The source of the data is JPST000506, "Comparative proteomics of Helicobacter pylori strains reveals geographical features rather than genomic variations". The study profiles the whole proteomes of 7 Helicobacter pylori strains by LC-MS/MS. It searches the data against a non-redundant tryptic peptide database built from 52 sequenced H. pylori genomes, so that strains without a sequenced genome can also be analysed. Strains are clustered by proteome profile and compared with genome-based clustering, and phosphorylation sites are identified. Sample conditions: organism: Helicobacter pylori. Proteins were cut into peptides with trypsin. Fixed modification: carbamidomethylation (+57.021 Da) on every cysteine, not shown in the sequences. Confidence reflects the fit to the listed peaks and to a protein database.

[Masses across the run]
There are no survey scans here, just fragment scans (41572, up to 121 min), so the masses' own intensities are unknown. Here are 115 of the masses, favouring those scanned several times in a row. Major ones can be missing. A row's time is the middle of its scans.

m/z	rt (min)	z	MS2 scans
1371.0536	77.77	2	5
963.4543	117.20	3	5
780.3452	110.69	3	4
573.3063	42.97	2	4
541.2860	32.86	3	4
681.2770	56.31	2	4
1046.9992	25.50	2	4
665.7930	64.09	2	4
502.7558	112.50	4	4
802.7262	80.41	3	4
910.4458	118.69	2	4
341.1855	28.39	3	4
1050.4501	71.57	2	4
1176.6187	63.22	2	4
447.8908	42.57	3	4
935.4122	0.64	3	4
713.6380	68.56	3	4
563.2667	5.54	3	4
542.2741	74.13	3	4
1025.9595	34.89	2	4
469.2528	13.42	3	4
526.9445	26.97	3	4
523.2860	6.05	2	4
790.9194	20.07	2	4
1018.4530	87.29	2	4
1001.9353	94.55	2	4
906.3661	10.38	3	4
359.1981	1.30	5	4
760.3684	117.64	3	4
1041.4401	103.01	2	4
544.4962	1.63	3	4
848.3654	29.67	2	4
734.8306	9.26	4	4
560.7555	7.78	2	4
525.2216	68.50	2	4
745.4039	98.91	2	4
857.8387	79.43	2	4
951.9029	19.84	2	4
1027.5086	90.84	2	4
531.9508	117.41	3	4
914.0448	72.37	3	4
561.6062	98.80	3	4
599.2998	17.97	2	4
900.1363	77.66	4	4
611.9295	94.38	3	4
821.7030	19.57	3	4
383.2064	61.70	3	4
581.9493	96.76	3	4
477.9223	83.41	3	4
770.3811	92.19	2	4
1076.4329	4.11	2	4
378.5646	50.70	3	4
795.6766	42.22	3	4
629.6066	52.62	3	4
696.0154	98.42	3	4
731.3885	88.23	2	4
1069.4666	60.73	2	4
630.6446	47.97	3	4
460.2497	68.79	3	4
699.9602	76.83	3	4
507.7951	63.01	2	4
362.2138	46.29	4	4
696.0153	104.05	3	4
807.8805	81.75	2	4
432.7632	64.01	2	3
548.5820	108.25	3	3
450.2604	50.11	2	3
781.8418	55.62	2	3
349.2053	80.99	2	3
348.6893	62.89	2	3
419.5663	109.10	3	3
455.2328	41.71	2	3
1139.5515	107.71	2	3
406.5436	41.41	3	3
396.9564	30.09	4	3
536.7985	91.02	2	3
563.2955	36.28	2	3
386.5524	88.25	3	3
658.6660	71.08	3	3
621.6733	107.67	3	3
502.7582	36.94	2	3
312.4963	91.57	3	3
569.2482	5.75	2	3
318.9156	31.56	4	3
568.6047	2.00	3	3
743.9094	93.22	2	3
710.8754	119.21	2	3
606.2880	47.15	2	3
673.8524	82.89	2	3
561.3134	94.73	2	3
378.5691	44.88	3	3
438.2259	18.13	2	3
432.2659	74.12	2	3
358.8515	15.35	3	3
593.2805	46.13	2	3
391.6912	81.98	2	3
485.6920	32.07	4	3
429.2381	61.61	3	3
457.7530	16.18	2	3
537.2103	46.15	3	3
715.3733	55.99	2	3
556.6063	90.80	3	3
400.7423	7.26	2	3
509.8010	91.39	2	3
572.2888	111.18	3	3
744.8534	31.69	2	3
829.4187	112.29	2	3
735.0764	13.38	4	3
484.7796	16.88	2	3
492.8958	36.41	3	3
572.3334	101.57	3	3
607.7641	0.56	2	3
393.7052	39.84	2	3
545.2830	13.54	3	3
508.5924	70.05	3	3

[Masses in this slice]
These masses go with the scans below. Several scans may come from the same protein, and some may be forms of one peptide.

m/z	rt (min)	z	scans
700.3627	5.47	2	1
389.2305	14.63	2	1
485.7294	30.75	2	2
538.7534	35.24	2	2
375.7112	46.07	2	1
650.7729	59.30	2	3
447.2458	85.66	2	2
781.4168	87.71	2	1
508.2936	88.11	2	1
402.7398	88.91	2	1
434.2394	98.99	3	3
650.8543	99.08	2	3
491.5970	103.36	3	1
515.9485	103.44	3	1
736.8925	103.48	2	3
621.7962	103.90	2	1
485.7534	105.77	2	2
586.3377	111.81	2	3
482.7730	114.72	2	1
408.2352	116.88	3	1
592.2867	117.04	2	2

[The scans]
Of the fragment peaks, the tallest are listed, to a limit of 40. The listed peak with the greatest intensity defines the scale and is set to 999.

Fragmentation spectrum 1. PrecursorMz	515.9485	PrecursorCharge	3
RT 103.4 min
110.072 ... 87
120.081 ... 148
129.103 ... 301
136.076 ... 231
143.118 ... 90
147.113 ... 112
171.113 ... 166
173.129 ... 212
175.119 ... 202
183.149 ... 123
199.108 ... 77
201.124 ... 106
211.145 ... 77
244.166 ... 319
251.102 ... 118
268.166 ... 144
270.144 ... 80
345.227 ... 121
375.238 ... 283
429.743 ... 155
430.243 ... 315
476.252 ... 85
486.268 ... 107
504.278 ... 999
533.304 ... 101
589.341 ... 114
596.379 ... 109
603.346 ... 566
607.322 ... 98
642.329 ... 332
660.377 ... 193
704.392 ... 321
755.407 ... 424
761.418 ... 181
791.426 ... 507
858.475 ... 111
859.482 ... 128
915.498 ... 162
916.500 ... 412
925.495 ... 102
Ions assigned: 175.12 is y1, 375.24 is y3, 504.28 is y4, 603.35 is y5, 704.39 is y6, 791.43 is y7, 642.33 is b6, 755.41 is b7, 486.27 is y4-18, 173.13 is int IS-28, 183.15 is int PL-28, 201.12 is int IS, 211.15 is int PL
What it could be:
#1 MDKPLGISTVETVR | near certain, 99%
From: Chemotaxis protein CheY (AA973_01960, A0A1A9HAR0)
Further peaks fit a co-eluting peptide: IGPTALTMPK (2+), giving 147.11 is y1, 171.11 is b2, 244.17 is y2, 268.17 is b3, 476.25 is y4, 589.34 is y5, 660.38 is y6, 761.42 is y7, 858.48 is y8, 915.50 is y9

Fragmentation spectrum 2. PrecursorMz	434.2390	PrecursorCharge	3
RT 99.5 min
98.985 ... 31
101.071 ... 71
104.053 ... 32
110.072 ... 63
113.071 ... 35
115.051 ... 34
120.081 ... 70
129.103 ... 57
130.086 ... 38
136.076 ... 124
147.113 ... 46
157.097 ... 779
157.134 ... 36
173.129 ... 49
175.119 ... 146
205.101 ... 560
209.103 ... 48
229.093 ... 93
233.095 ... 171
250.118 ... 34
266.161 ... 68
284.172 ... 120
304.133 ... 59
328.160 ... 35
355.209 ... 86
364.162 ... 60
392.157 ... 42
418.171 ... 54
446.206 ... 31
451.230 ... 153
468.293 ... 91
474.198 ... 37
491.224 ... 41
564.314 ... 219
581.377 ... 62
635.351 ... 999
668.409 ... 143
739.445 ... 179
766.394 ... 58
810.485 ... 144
Ions assigned: 147.11 is y1, 284.17 is y2, 355.21 is y3, 468.29 is y4, 581.38 is y5, 668.41 is y6, 739.45 is y7, 810.49 is y8, 157.10 is b2, 328.16 is b4, 491.22 is b5, 130.09 is y1-17, 266.16 is y2-18, 474.20 is b5-17, 129.10 is a2, 229.09 is int GGN, 392.16 is int GGNY, 110.07 is imm. H, 136.08 is imm. Y
What it could be:
#1 VGGNYAASLLAHK | near certain, 99%
From: Branched-chain-amino-acid aminotransferase (ilvE, Q9ZJF1)

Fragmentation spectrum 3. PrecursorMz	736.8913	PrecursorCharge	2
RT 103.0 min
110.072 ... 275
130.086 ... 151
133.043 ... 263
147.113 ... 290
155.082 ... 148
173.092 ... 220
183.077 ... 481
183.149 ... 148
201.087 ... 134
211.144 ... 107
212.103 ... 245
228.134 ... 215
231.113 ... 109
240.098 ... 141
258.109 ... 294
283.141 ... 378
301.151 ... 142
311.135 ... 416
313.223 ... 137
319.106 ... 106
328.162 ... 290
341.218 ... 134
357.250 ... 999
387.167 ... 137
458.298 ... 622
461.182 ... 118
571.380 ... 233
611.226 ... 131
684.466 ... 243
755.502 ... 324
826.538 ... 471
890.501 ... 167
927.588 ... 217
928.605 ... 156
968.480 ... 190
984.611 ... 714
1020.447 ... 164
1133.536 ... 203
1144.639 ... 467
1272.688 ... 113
Ions assigned: 147.11 is y1, 357.25 is y3, 458.30 is y4, 571.38 is y5, 684.47 is y6, 755.50 is y7, 826.54 is y8, 927.59 is y9, 984.61 is y10, 1144.64 is y11, 1272.69 is y13, 201.09 is b2, 258.11 is b3, 130.09 is y1-17, 183.08 is b2-18, 240.10 is b3-18, 311.14 is b4-18, 173.09 is a2, 183.15 is int PI-28, 211.14 is int PI, 301.15 is int GTAA, 319.11 is int CGT, 133.04 is imm. C(cam)
What it could be:
#1 EAGACGTAAIITPIK | near certain, 99%
From: Branched-chain-amino-acid aminotransferase (ilvE, Q9ZJF1)

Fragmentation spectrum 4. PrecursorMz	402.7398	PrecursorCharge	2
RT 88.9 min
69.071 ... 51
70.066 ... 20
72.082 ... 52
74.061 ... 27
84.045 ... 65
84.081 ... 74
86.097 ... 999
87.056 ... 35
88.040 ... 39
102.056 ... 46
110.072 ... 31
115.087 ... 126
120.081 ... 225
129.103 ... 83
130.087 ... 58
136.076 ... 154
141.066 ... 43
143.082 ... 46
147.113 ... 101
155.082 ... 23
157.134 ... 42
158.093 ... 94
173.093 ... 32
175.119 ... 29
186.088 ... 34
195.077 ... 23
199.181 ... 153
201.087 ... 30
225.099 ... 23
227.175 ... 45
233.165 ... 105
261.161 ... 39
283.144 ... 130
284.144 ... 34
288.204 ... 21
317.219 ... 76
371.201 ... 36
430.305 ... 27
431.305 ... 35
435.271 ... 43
Ions assigned: 175.12 is y1, 288.20 is y2, 435.27 is y3, 186.09 is b2, 87.06 is a1, 158.09 is a2, 115.09 is int AA-28, 143.08 is int AA, 233.17 is int LF-28, 261.16 is int LF, 86.10 is imm. L/I, 120.08 is imm. F
What it could be:
#1 NAALFLR | very likely, 90%
From: Type II/IV secretion system ATPase subunit (RGC53_06875, A0AAW8XFG8)

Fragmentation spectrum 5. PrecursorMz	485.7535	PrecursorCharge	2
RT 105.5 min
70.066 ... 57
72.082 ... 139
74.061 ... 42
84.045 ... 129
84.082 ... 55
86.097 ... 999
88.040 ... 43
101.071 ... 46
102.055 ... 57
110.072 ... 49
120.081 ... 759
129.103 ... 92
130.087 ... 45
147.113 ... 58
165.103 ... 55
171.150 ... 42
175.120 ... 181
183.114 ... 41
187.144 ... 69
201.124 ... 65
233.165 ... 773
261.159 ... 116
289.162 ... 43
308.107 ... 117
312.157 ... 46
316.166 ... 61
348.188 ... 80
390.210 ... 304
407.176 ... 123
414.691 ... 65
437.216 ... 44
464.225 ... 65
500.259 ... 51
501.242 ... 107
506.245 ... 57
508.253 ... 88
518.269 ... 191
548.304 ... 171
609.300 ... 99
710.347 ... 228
Ions assigned: 175.12 is y1, 437.22 is y3, 508.25 is y4, 609.30 is y5, 710.35 is y6, 261.16 is b2, 233.17 is a2, 74.06 is imm. T, 86.10 is imm. L/I, 88.04 is imm. D, 120.08 is imm. F
What it could be:
#1 FITTAFDR | near certain, 99%
From: Branched-chain-amino-acid aminotransferase (ilvE, Q9ZJF1)

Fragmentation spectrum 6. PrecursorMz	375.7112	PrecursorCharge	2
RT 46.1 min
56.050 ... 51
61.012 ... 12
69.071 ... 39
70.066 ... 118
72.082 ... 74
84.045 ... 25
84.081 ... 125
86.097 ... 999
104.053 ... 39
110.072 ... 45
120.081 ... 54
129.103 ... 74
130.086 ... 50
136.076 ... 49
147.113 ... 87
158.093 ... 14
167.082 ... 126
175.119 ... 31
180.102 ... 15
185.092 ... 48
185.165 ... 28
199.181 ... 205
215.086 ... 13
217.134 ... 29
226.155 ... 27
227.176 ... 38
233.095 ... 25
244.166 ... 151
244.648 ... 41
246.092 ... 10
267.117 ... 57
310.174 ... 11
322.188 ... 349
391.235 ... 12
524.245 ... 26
Ions assigned: no assignments
What it could be: unidentified

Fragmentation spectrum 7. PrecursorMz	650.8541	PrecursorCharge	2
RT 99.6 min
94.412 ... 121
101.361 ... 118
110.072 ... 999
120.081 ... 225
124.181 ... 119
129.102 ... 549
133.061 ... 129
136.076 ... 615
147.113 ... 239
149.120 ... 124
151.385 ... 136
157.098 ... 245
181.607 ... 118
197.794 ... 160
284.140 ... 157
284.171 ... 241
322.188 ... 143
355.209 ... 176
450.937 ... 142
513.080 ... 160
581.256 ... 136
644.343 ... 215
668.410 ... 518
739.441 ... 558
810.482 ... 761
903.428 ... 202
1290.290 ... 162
Same neutral mass as scan 2, at another charge and at about the same time. Shared peaks include scan 2's b2, y1, y2, y3, y6, y7 and y8.
Ions assigned: 147.11 is y1, 284.17 is y2, 355.21 is y3, 668.41 is y6, 739.44 is y7, 810.48 is y8, 157.10 is b2, 129.10 is a2, 322.19 is int LAH, 110.07 is imm. H, 136.08 is imm. Y
What it could be:
#1 VGGNYAASLLAHK | near certain, 99%
From: Branched-chain-amino-acid aminotransferase (ilvE, Q9ZJF1)

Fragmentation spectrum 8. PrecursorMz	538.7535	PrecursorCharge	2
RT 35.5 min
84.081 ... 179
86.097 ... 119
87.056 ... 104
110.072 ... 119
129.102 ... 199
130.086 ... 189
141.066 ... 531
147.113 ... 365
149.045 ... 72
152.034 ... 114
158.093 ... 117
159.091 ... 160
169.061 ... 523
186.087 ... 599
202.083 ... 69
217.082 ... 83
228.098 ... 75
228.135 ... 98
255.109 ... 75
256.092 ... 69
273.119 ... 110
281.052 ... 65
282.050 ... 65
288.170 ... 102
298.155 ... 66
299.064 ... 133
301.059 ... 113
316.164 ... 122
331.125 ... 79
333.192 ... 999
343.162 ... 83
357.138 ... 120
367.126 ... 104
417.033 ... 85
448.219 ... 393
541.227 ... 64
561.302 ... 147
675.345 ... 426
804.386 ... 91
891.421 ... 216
Ions assigned: 147.11 is y1, 333.19 is y2, 448.22 is y3, 561.30 is y4, 675.35 is y5, 804.39 is y6, 891.42 is y7, 186.09 is b2, 273.12 is b3, 129.10 is y1-18, 130.09 is y1-17, 316.16 is y2-17, 169.06 is b2-17, 255.11 is b3-18, 256.09 is b3-17, 158.09 is a2, 202.08 is int NS, 217.08 is int SE, 228.14 is int NL, 331.13 is int NSE, 343.16 is int NLD, 84.08 is imm. K-17, 86.10 is imm. L/I, 87.06 is imm. N, 159.09 is imm. W
What it could be:
#1 ANSENLDWK | near certain, 99%
From: a variant or close relative of Branched-chain-amino-acid aminotransferase (ilvE, Q9ZJF1)

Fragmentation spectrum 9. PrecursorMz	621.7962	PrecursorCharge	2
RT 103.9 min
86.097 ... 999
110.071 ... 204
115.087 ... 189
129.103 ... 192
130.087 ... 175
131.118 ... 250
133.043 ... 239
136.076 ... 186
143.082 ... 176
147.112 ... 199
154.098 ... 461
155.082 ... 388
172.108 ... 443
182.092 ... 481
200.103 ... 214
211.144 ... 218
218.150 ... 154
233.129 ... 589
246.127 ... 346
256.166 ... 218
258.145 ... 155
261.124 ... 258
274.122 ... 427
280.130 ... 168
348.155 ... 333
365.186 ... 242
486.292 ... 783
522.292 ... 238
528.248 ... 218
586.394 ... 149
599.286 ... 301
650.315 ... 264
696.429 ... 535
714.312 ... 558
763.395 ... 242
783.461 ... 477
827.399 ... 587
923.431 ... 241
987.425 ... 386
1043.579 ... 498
Ions assigned: 147.11 is y1, 218.15 is y2, 365.19 is y3, 528.25 is y4, 599.29 is y5, 714.31 is y6, 827.40 is y7, 987.43 is y8, 143.08 is b2, 256.17 is b3, 129.10 is y1-18, 130.09 is y1-17, 348.16 is y3-17, 650.32 is y6-64, 763.40 is y7-64, 923.43 is y8-64, 115.09 is a2, 86.10 is imm. L/I, 133.04 is imm. C(cam), 136.08 is imm. Y
What it could be:
#1 AALCLDAYM[Oxidation]AK | near certain, 99%
From: Ribose 5-phosphate isomerase B (rpiB, A0AAE7AQV7)
Further peaks fit a co-eluting peptide: QAPYSPLPIEK (2+), giving 200.10 is b2, 486.29 is y4, 696.43 is y6, 783.46 is y7, 1043.58 is y9

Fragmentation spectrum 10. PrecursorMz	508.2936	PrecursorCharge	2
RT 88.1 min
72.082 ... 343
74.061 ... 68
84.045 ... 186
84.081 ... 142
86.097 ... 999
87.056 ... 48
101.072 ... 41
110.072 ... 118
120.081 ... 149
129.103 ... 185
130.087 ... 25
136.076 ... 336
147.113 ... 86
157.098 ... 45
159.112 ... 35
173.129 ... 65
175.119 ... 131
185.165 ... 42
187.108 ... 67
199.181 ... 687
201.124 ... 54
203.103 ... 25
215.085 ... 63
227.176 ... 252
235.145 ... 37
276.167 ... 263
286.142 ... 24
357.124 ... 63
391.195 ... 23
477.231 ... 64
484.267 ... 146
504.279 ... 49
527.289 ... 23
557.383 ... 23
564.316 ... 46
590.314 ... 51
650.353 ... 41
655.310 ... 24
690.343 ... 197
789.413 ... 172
Ions assigned: 175.12 is y1, 276.17 is y2, 391.20 is y3, 504.28 is y4, 690.34 is y6, 789.41 is y7, 227.18 is b2, 199.18 is a2, 129.10 is int VG-28, 157.10 is int VG, 286.14 is int VGE, 72.08 is imm. V, 74.06 is imm. T, 84.05 is imm. E-18, 86.10 is imm. L/I
What it could be:
#1 LIVGEIDTR | near certain, 99%
From: Type II/IV secretion system ATPase subunit (RGC53_06875, A0AAW8XFG8)

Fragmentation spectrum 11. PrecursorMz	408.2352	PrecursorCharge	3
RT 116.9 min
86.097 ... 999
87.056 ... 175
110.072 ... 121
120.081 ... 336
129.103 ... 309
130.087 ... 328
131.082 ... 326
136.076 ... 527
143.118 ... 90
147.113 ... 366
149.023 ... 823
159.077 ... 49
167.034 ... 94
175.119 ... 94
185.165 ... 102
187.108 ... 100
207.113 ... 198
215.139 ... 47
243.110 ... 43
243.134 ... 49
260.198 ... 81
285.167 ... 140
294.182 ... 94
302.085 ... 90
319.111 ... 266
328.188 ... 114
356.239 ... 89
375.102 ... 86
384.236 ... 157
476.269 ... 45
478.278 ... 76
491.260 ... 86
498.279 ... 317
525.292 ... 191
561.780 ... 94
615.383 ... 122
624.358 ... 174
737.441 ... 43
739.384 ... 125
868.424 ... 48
Ions assigned: 175.12 is y1, 525.29 is y4, 624.36 is y5, 737.44 is y6, 476.27 is y8(2+), 159.08 is b2, 131.08 is a2, 328.19 is int IDV, 86.10 is imm. L/I, 87.06 is imm. N, 110.07 is imm. H
What it could be:
#1 SAIDVIVHVNR | near certain, 99%
From: Type II/IV secretion system ATPase subunit (RGC53_06875, A0AAW8XFG8)

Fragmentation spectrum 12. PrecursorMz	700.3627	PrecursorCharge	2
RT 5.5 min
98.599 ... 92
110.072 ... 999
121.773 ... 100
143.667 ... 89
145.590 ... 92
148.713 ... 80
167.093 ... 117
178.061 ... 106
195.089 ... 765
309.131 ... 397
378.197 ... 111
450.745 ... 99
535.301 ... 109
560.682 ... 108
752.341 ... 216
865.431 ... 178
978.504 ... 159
Ions assigned: 378.20 is y4, 752.34 is y8, 865.43 is y9, 978.50 is y10, 195.09 is b2, 309.13 is b3, 535.30 is b5, 167.09 is a2, 110.07 is imm. H
What it could be:
#1 GHNILISGETSSGK | very likely, 90%
From: Type II/IV secretion system ATPase subunit (RGC53_06875, A0AAW8XFG8)

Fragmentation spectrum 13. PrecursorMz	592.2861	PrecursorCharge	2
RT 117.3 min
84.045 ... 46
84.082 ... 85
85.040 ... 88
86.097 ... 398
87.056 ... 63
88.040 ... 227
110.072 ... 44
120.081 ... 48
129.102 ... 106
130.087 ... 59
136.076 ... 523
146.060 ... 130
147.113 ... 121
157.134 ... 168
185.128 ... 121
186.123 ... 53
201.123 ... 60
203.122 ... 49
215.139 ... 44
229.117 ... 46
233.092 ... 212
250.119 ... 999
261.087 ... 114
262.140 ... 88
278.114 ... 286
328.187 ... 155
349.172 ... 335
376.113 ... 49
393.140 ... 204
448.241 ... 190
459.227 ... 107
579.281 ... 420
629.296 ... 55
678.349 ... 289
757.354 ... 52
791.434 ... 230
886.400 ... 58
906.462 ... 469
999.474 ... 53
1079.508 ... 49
Ions assigned: 147.11 is y1, 262.14 is y2, 349.17 is y3, 448.24 is y4, 579.28 is y5, 678.35 is y6, 791.43 is y7, 906.46 is y8, 278.11 is b2, 393.14 is b3, 129.10 is y1-18, 130.09 is y1-17, 261.09 is b2-17, 376.11 is b3-17, 87.06 is a1, 250.12 is a2, 201.12 is int DL-28, 229.12 is int DL, 328.19 is int DLV, 459.23 is int DLVM, 84.08 is imm. K-17, 86.10 is imm. L/I, 88.04 is imm. D, 136.08 is imm. Y
What it could be:
#1 NYDLVMVSDK | near certain, 99%
From: Chemotaxis protein CheY (AA973_01960, A0A1A9HAR0)
Further peaks fit a co-eluting peptide: IALEQGDFYK (2+), giving 185.13 is b2, 629.30 is y5, 757.35 is y6, 886.40 is y7, 999.47 is y8

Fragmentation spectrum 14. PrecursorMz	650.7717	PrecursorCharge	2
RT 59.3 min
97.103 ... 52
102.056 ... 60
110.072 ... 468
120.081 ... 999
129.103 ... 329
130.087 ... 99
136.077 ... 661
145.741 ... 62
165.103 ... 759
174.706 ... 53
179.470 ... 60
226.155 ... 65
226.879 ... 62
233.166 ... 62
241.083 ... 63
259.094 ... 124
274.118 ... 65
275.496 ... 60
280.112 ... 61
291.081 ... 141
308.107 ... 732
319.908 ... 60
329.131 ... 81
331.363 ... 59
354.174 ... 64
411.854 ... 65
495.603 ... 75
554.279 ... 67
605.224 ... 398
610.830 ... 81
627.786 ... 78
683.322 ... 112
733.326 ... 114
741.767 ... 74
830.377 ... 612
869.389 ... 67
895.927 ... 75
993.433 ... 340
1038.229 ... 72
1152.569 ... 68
Ions assigned: 605.22 is y5, 733.33 is y6, 830.38 is y7, 993.43 is y8, 308.11 is b2, 259.09 is y2-18, 280.11 is a2, 226.16 is int PK, 329.13 is int PAC, 554.28 is int PKPAC, 683.32 is int PKPACE, 102.06 is imm. E, 120.08 is imm. F, 136.08 is imm. Y
What it could be:
#1 FCYPKPACEE | very likely, 90%
From: Chemotaxis protein CheY (AA973_01960, A0A1A9HAR0)

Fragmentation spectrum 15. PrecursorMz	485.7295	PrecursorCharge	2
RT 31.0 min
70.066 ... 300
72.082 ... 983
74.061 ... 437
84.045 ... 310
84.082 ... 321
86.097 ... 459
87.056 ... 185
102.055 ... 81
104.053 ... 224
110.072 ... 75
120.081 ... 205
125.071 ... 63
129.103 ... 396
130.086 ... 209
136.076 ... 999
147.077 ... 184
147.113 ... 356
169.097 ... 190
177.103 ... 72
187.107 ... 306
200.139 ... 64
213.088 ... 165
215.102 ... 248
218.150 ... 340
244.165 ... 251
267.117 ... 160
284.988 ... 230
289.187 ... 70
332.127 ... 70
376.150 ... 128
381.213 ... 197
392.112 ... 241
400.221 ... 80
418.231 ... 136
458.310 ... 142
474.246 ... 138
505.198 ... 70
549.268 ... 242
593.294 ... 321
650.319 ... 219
Ions assigned: 147.11 is y1, 218.15 is y2, 381.21 is y3, 593.29 is y5, 215.10 is b2, 129.10 is y1-18, 130.09 is y1-17, 200.14 is y2-18, 187.11 is a2, 213.09 is int PD, 376.15 is int DYP, 70.07 is imm. P, 72.08 is imm. V, 84.08 is imm. K-17, 136.08 is imm. Y
What it could be:
#1 VDYPDYAK | near certain, 99%
From: Ribose 5-phosphate isomerase B (rpiB, A0AAE7AQV7)
Further peaks fit a co-eluting peptide: M[Oxidation]EDLNTSTMEAAK (3+), giving 289.19 is y3, 392.11 is b3, 418.23 is y4, 505.20 is b4, 549.27 is y5, 650.32 is y6

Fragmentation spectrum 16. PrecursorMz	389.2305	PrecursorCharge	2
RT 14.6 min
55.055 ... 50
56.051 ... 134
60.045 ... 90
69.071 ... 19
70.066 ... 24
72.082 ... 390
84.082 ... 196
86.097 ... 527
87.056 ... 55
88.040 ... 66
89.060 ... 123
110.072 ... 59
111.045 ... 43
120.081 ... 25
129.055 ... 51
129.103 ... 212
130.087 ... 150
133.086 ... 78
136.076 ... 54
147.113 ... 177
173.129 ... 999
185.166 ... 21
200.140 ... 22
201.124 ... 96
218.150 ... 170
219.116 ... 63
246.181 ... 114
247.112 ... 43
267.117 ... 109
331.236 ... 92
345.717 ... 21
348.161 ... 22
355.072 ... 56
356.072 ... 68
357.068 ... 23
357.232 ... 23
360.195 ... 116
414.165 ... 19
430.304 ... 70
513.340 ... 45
Ions assigned: 147.11 is y1, 218.15 is y2, 331.24 is y3, 430.30 is y4, 345.72 is y6(2+), 201.12 is b2, 348.16 is b3, 129.10 is y1-18, 130.09 is y1-17, 200.14 is y2-18, 513.34 is y5-64, 60.05 is a1, 173.13 is a2, 357.23 is prec-64(2+), 219.12 is int M[Oxidation]V-28, 247.11 is int M[Oxidation]V, 360.20 is int LM[Oxidation]V, 72.08 is imm. V, 84.08 is imm. K-17, 86.10 is imm. L/I
What it could be:
#1 SLM[Oxidation]VLAK | near certain, 99%
From: Branched-chain-amino-acid aminotransferase (ilvE, Q9ZJF1)

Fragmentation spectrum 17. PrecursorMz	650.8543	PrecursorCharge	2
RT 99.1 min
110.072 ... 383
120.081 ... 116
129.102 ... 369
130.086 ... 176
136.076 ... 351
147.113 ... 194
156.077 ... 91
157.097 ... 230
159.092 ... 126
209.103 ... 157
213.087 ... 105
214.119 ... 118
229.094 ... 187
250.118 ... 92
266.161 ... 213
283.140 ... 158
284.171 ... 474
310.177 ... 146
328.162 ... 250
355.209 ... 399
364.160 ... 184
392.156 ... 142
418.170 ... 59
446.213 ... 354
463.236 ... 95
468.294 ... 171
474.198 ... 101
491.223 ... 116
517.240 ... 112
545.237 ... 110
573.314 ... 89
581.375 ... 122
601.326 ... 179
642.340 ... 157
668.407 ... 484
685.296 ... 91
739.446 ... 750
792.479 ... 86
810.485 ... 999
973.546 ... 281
The same precursor as scan 7. Recurring here: that scan's b2, y1, y2, y3, y6, y7 and y8.
Ions assigned: 147.11 is y1, 284.17 is y2, 355.21 is y3, 468.29 is y4, 581.38 is y5, 668.41 is y6, 739.45 is y7, 810.49 is y8, 973.55 is y9, 601.33 is y12(2+), 157.10 is b2, 214.12 is b3, 328.16 is b4, 491.22 is b5, 130.09 is y1-17, 266.16 is y2-18, 792.48 is y8-18, 474.20 is b5-17, 545.24 is b6-17, 129.10 is a2, 642.34 is prec-17(2+), 209.10 is int AH, 229.09 is int GGN, 392.16 is int GGNY, 110.07 is imm. H, 136.08 is imm. Y
What it could be:
#1 VGGNYAASLLAHK | near certain, 99%
From: Branched-chain-amino-acid aminotransferase (ilvE, Q9ZJF1)

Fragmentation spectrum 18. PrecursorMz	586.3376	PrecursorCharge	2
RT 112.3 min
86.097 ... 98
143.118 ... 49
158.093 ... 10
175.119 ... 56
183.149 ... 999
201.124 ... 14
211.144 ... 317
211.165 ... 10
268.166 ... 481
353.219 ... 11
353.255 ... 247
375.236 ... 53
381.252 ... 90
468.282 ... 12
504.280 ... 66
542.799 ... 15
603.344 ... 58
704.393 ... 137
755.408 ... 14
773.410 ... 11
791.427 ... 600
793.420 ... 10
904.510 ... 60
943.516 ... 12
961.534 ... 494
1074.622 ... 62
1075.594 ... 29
Against scan 1, this peptide measures about 374.16 Da lighter. Shared peaks include that scan's y1, y3, y4, y5, y6 and y7. Shifted by that mass: that scan's b6 to 268.17 (b3 here), b7 to 381.25 (b4 here).
Ions assigned: 175.12 is y1, 375.24 is y3, 504.28 is y4, 603.34 is y5, 704.39 is y6, 791.43 is y7, 904.51 is y8, 961.53 is y9, 1074.62 is y10, 211.14 is b2, 268.17 is b3, 381.25 is b4, 468.28 is b5, 158.09 is y1-17, 773.41 is y7-18, 943.52 is y9-18, 183.15 is a2, 353.26 is a4, 201.12 is int IS, 86.10 is imm. L/I
What it could be:
#1 PLGISTVETVR | near certain, 99%
From: Chemotaxis protein CheY (AA973_01960, A0A1A9HAR0)

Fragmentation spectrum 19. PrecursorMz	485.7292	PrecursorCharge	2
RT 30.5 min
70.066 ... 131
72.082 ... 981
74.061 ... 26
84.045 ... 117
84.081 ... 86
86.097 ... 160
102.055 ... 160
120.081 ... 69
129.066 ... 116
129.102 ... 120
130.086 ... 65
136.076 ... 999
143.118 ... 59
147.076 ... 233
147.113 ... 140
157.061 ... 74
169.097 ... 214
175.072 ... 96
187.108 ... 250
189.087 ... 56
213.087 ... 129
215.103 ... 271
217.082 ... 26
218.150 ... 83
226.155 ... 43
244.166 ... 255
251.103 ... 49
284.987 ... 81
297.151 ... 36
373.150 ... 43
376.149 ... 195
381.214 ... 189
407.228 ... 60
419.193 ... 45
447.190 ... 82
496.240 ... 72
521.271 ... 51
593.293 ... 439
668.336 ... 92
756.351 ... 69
The same precursor as scan 15. Shared peaks include that scan's b2, y1, y2, y3 and y5.
Ions assigned: 147.11 is y1, 218.15 is y2, 381.21 is y3, 496.24 is y4, 593.29 is y5, 297.15 is y5(2+), 756.35 is y6, 215.10 is b2, 129.10 is y1-18, 130.09 is y1-17, 187.11 is a2, 213.09 is int PD, 376.15 is int DYP, 447.19 is int PDYA, 70.07 is imm. P, 72.08 is imm. V, 84.08 is imm. K-17, 136.08 is imm. Y
What it could be:
#1 VDYPDYAK | near certain, 99%
From: Ribose 5-phosphate isomerase B (rpiB, A0AAE7AQV7)

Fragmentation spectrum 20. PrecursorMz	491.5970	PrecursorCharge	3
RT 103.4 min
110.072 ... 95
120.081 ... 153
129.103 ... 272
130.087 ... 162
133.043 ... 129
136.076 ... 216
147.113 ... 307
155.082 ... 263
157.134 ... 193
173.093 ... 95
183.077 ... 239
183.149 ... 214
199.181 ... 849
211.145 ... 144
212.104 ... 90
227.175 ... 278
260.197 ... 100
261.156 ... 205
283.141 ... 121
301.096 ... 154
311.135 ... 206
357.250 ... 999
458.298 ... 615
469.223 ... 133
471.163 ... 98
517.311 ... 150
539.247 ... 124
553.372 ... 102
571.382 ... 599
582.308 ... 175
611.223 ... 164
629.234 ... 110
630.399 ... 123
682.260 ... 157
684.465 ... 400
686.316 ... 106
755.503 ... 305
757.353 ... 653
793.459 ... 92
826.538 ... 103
The same neutral mass as scan 3, at another charge and at about the same time. Recurring here: scan 3's y1, y3, y4, y5, y6, y7 and y8.
Ions assigned: 147.11 is y1, 260.20 is y2, 357.25 is y3, 458.30 is y4, 571.38 is y5, 684.47 is y6, 755.50 is y7, 826.54 is y8, 129.10 is y1-18, 130.09 is y1-17, 553.37 is y5-18, 183.08 is b2-18, 311.14 is b4-18, 471.16 is b5-18, 629.23 is b7-18, 173.09 is a2, 183.15 is int PI-28, 199.18 is int II-28, 211.15 is int PI, 227.18 is int II, 133.04 is imm. C(cam)
What it could be:
#1 EAGACGTAAIITPIK | near certain, 99%
From: Branched-chain-amino-acid aminotransferase (ilvE, Q9ZJF1)
Further peaks fit a co-eluting peptide: HM[Oxidation]ALIPYIVDRK (3+), giving 469.22 is b4, 517.31 is y4, 582.31 is b5, 793.46 is y6

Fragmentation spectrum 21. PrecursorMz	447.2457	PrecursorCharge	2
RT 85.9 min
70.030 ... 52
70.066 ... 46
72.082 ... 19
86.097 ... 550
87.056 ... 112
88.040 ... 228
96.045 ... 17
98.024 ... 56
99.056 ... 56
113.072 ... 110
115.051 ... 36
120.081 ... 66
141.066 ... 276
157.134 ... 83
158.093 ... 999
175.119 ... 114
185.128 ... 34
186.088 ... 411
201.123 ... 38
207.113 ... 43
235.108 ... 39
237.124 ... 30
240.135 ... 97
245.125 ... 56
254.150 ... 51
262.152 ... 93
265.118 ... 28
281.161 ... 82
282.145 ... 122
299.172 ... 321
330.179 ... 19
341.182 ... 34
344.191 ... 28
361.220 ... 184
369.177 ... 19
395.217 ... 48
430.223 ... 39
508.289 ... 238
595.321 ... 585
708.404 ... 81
Ions assigned: 175.12 is y1, 262.15 is y2, 361.22 is y3, 508.29 is y4, 595.32 is y5, 708.40 is y6, 186.09 is b2, 299.17 is b3, 245.13 is y2-17, 344.19 is y3-17, 281.16 is b3-18, 282.15 is b3-17, 369.18 is b4-17, 87.06 is a1, 158.09 is a2, 157.13 is int AL-28, 185.13 is int AL, 201.12 is int LS, 207.11 is int SF-28, 235.11 is int SF, 72.08 is imm. V, 86.10 is imm. L/I, 120.08 is imm. F
What it could be:
#1 NALSFVSR | near certain, 99%
From: Chemotaxis protein CheY (AA973_01960, A0A1A9HAR0)

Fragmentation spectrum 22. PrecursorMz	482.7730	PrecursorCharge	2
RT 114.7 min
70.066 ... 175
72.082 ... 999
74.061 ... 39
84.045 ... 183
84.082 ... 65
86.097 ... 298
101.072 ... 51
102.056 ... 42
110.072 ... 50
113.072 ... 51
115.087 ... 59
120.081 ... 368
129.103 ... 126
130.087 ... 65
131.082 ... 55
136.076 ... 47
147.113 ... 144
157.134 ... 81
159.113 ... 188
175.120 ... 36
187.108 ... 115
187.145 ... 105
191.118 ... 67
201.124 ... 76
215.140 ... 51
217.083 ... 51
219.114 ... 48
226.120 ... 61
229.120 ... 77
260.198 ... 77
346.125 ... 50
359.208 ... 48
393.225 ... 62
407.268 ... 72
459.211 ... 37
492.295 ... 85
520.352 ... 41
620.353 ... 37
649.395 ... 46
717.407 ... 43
Ions assigned: 147.11 is y1, 260.20 is y2, 407.27 is y3, 520.35 is y4, 649.40 is y5, 187.11 is b2, 129.10 is y1-18, 130.09 is y1-17, 159.11 is a2, 217.08 is int SE, 346.13 is int SEE, 459.21 is int SEEL, 72.08 is imm. V, 84.05 is imm. E-18, 84.08 is imm. K-17, 86.10 is imm. L/I, 102.06 is imm. E, 120.08 is imm. F
What it could be:
#1 VSEELFLK | near certain, 99%
From: Branched-chain-amino-acid aminotransferase (ilvE, Q9ZJF1)
Further peaks fit a co-eluting peptide: VEAEIGQPQVAFR (3+), giving 175.12 is y1, 229.12 is b2, 393.23 is y3, 492.30 is y4, 620.35 is y5, 717.41 is y6

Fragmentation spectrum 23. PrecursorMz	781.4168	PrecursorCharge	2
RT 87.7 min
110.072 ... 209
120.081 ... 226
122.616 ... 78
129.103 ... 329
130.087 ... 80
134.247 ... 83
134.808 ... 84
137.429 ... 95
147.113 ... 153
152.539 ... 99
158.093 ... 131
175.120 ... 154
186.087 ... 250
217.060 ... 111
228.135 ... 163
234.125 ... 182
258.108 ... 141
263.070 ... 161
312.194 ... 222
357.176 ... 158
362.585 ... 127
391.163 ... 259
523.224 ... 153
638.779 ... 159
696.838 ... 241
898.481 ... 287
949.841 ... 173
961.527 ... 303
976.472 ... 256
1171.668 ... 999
Ions assigned: 175.12 is y1, 961.53 is y9, 1171.67 is y11, 263.07 is b2, 391.16 is b3, 158.09 is y1-17
What it could be:
#1 M[Oxidation]DKPLGISTVETVR | very likely, 90%
From: Chemotaxis protein CheY (AA973_01960, A0A1A9HAR0)

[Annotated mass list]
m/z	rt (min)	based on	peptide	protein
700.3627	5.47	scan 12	GHNILISGETSSGK	Type II/IV secretion system ATPase subunit (A0AAW8XFG8)
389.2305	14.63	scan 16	SLM[Oxidation]VLAK	ilvE
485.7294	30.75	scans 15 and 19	VDYPDYAK	rpiB
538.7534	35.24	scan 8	ANSENLDWK	a variant or close relative of ilvE
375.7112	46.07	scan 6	unknown	-
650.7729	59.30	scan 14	FCYPKPACEE	Chemotaxis protein CheY (A0A1A9HAR0)
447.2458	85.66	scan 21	NALSFVSR	Chemotaxis protein CheY (A0A1A9HAR0)
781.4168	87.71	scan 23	M[Oxidation]DKPLGISTVETVR	Chemotaxis protein CheY (A0A1A9HAR0)
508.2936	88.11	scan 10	LIVGEIDTR	Type II/IV secretion system ATPase subunit (A0AAW8XFG8)
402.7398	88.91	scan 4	NAALFLR	Type II/IV secretion system ATPase subunit (A0AAW8XFG8)
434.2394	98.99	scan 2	VGGNYAASLLAHK	ilvE
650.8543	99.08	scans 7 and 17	VGGNYAASLLAHK	ilvE
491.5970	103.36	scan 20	EAGACGTAAIITPIK	ilvE
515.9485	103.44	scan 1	MDKPLGISTVETVR	Chemotaxis protein CheY (A0A1A9HAR0)
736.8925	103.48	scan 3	EAGACGTAAIITPIK	ilvE
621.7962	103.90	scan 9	AALCLDAYM[Oxidation]AK	rpiB
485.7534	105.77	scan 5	FITTAFDR	ilvE
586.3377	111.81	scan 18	PLGISTVETVR	Chemotaxis protein CheY (A0A1A9HAR0)
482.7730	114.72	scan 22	VSEELFLK	ilvE
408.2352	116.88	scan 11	SAIDVIVHVNR	Type II/IV secretion system ATPase subunit (A0AAW8XFG8)
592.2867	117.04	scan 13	NYDLVMVSDK	Chemotaxis protein CheY (A0A1A9HAR0)

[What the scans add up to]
- Scans 1, 13, 14, 18, 21 and 23: 5 peptides of Chemotaxis protein CheY (AA973_01960, A0A1A9HAR0). These scans cover residues 44-61, 195-208 and 214-223 of its 223 residues.
- Scans 2, 3, 5, 7, 8, 16, 17, 20 and 22: 6 peptides of Branched-chain-amino-acid aminotransferase (ilvE, Q9ZJF1) or of its close relatives.
- Scans 4, 10, 11 and 12: 4 peptides of Type II/IV secretion system ATPase subunit (RGC53_06875, A0AAW8XFG8). These scans cover residues 138-151, 215-230 and 278-288 of its 304 residues.
- Scans 9, 15 and 19: 2 peptides of Ribose 5-phosphate isomerase B (rpiB, A0AAE7AQV7). These scans cover residues 45-52 and 88-98 of its 153 residues.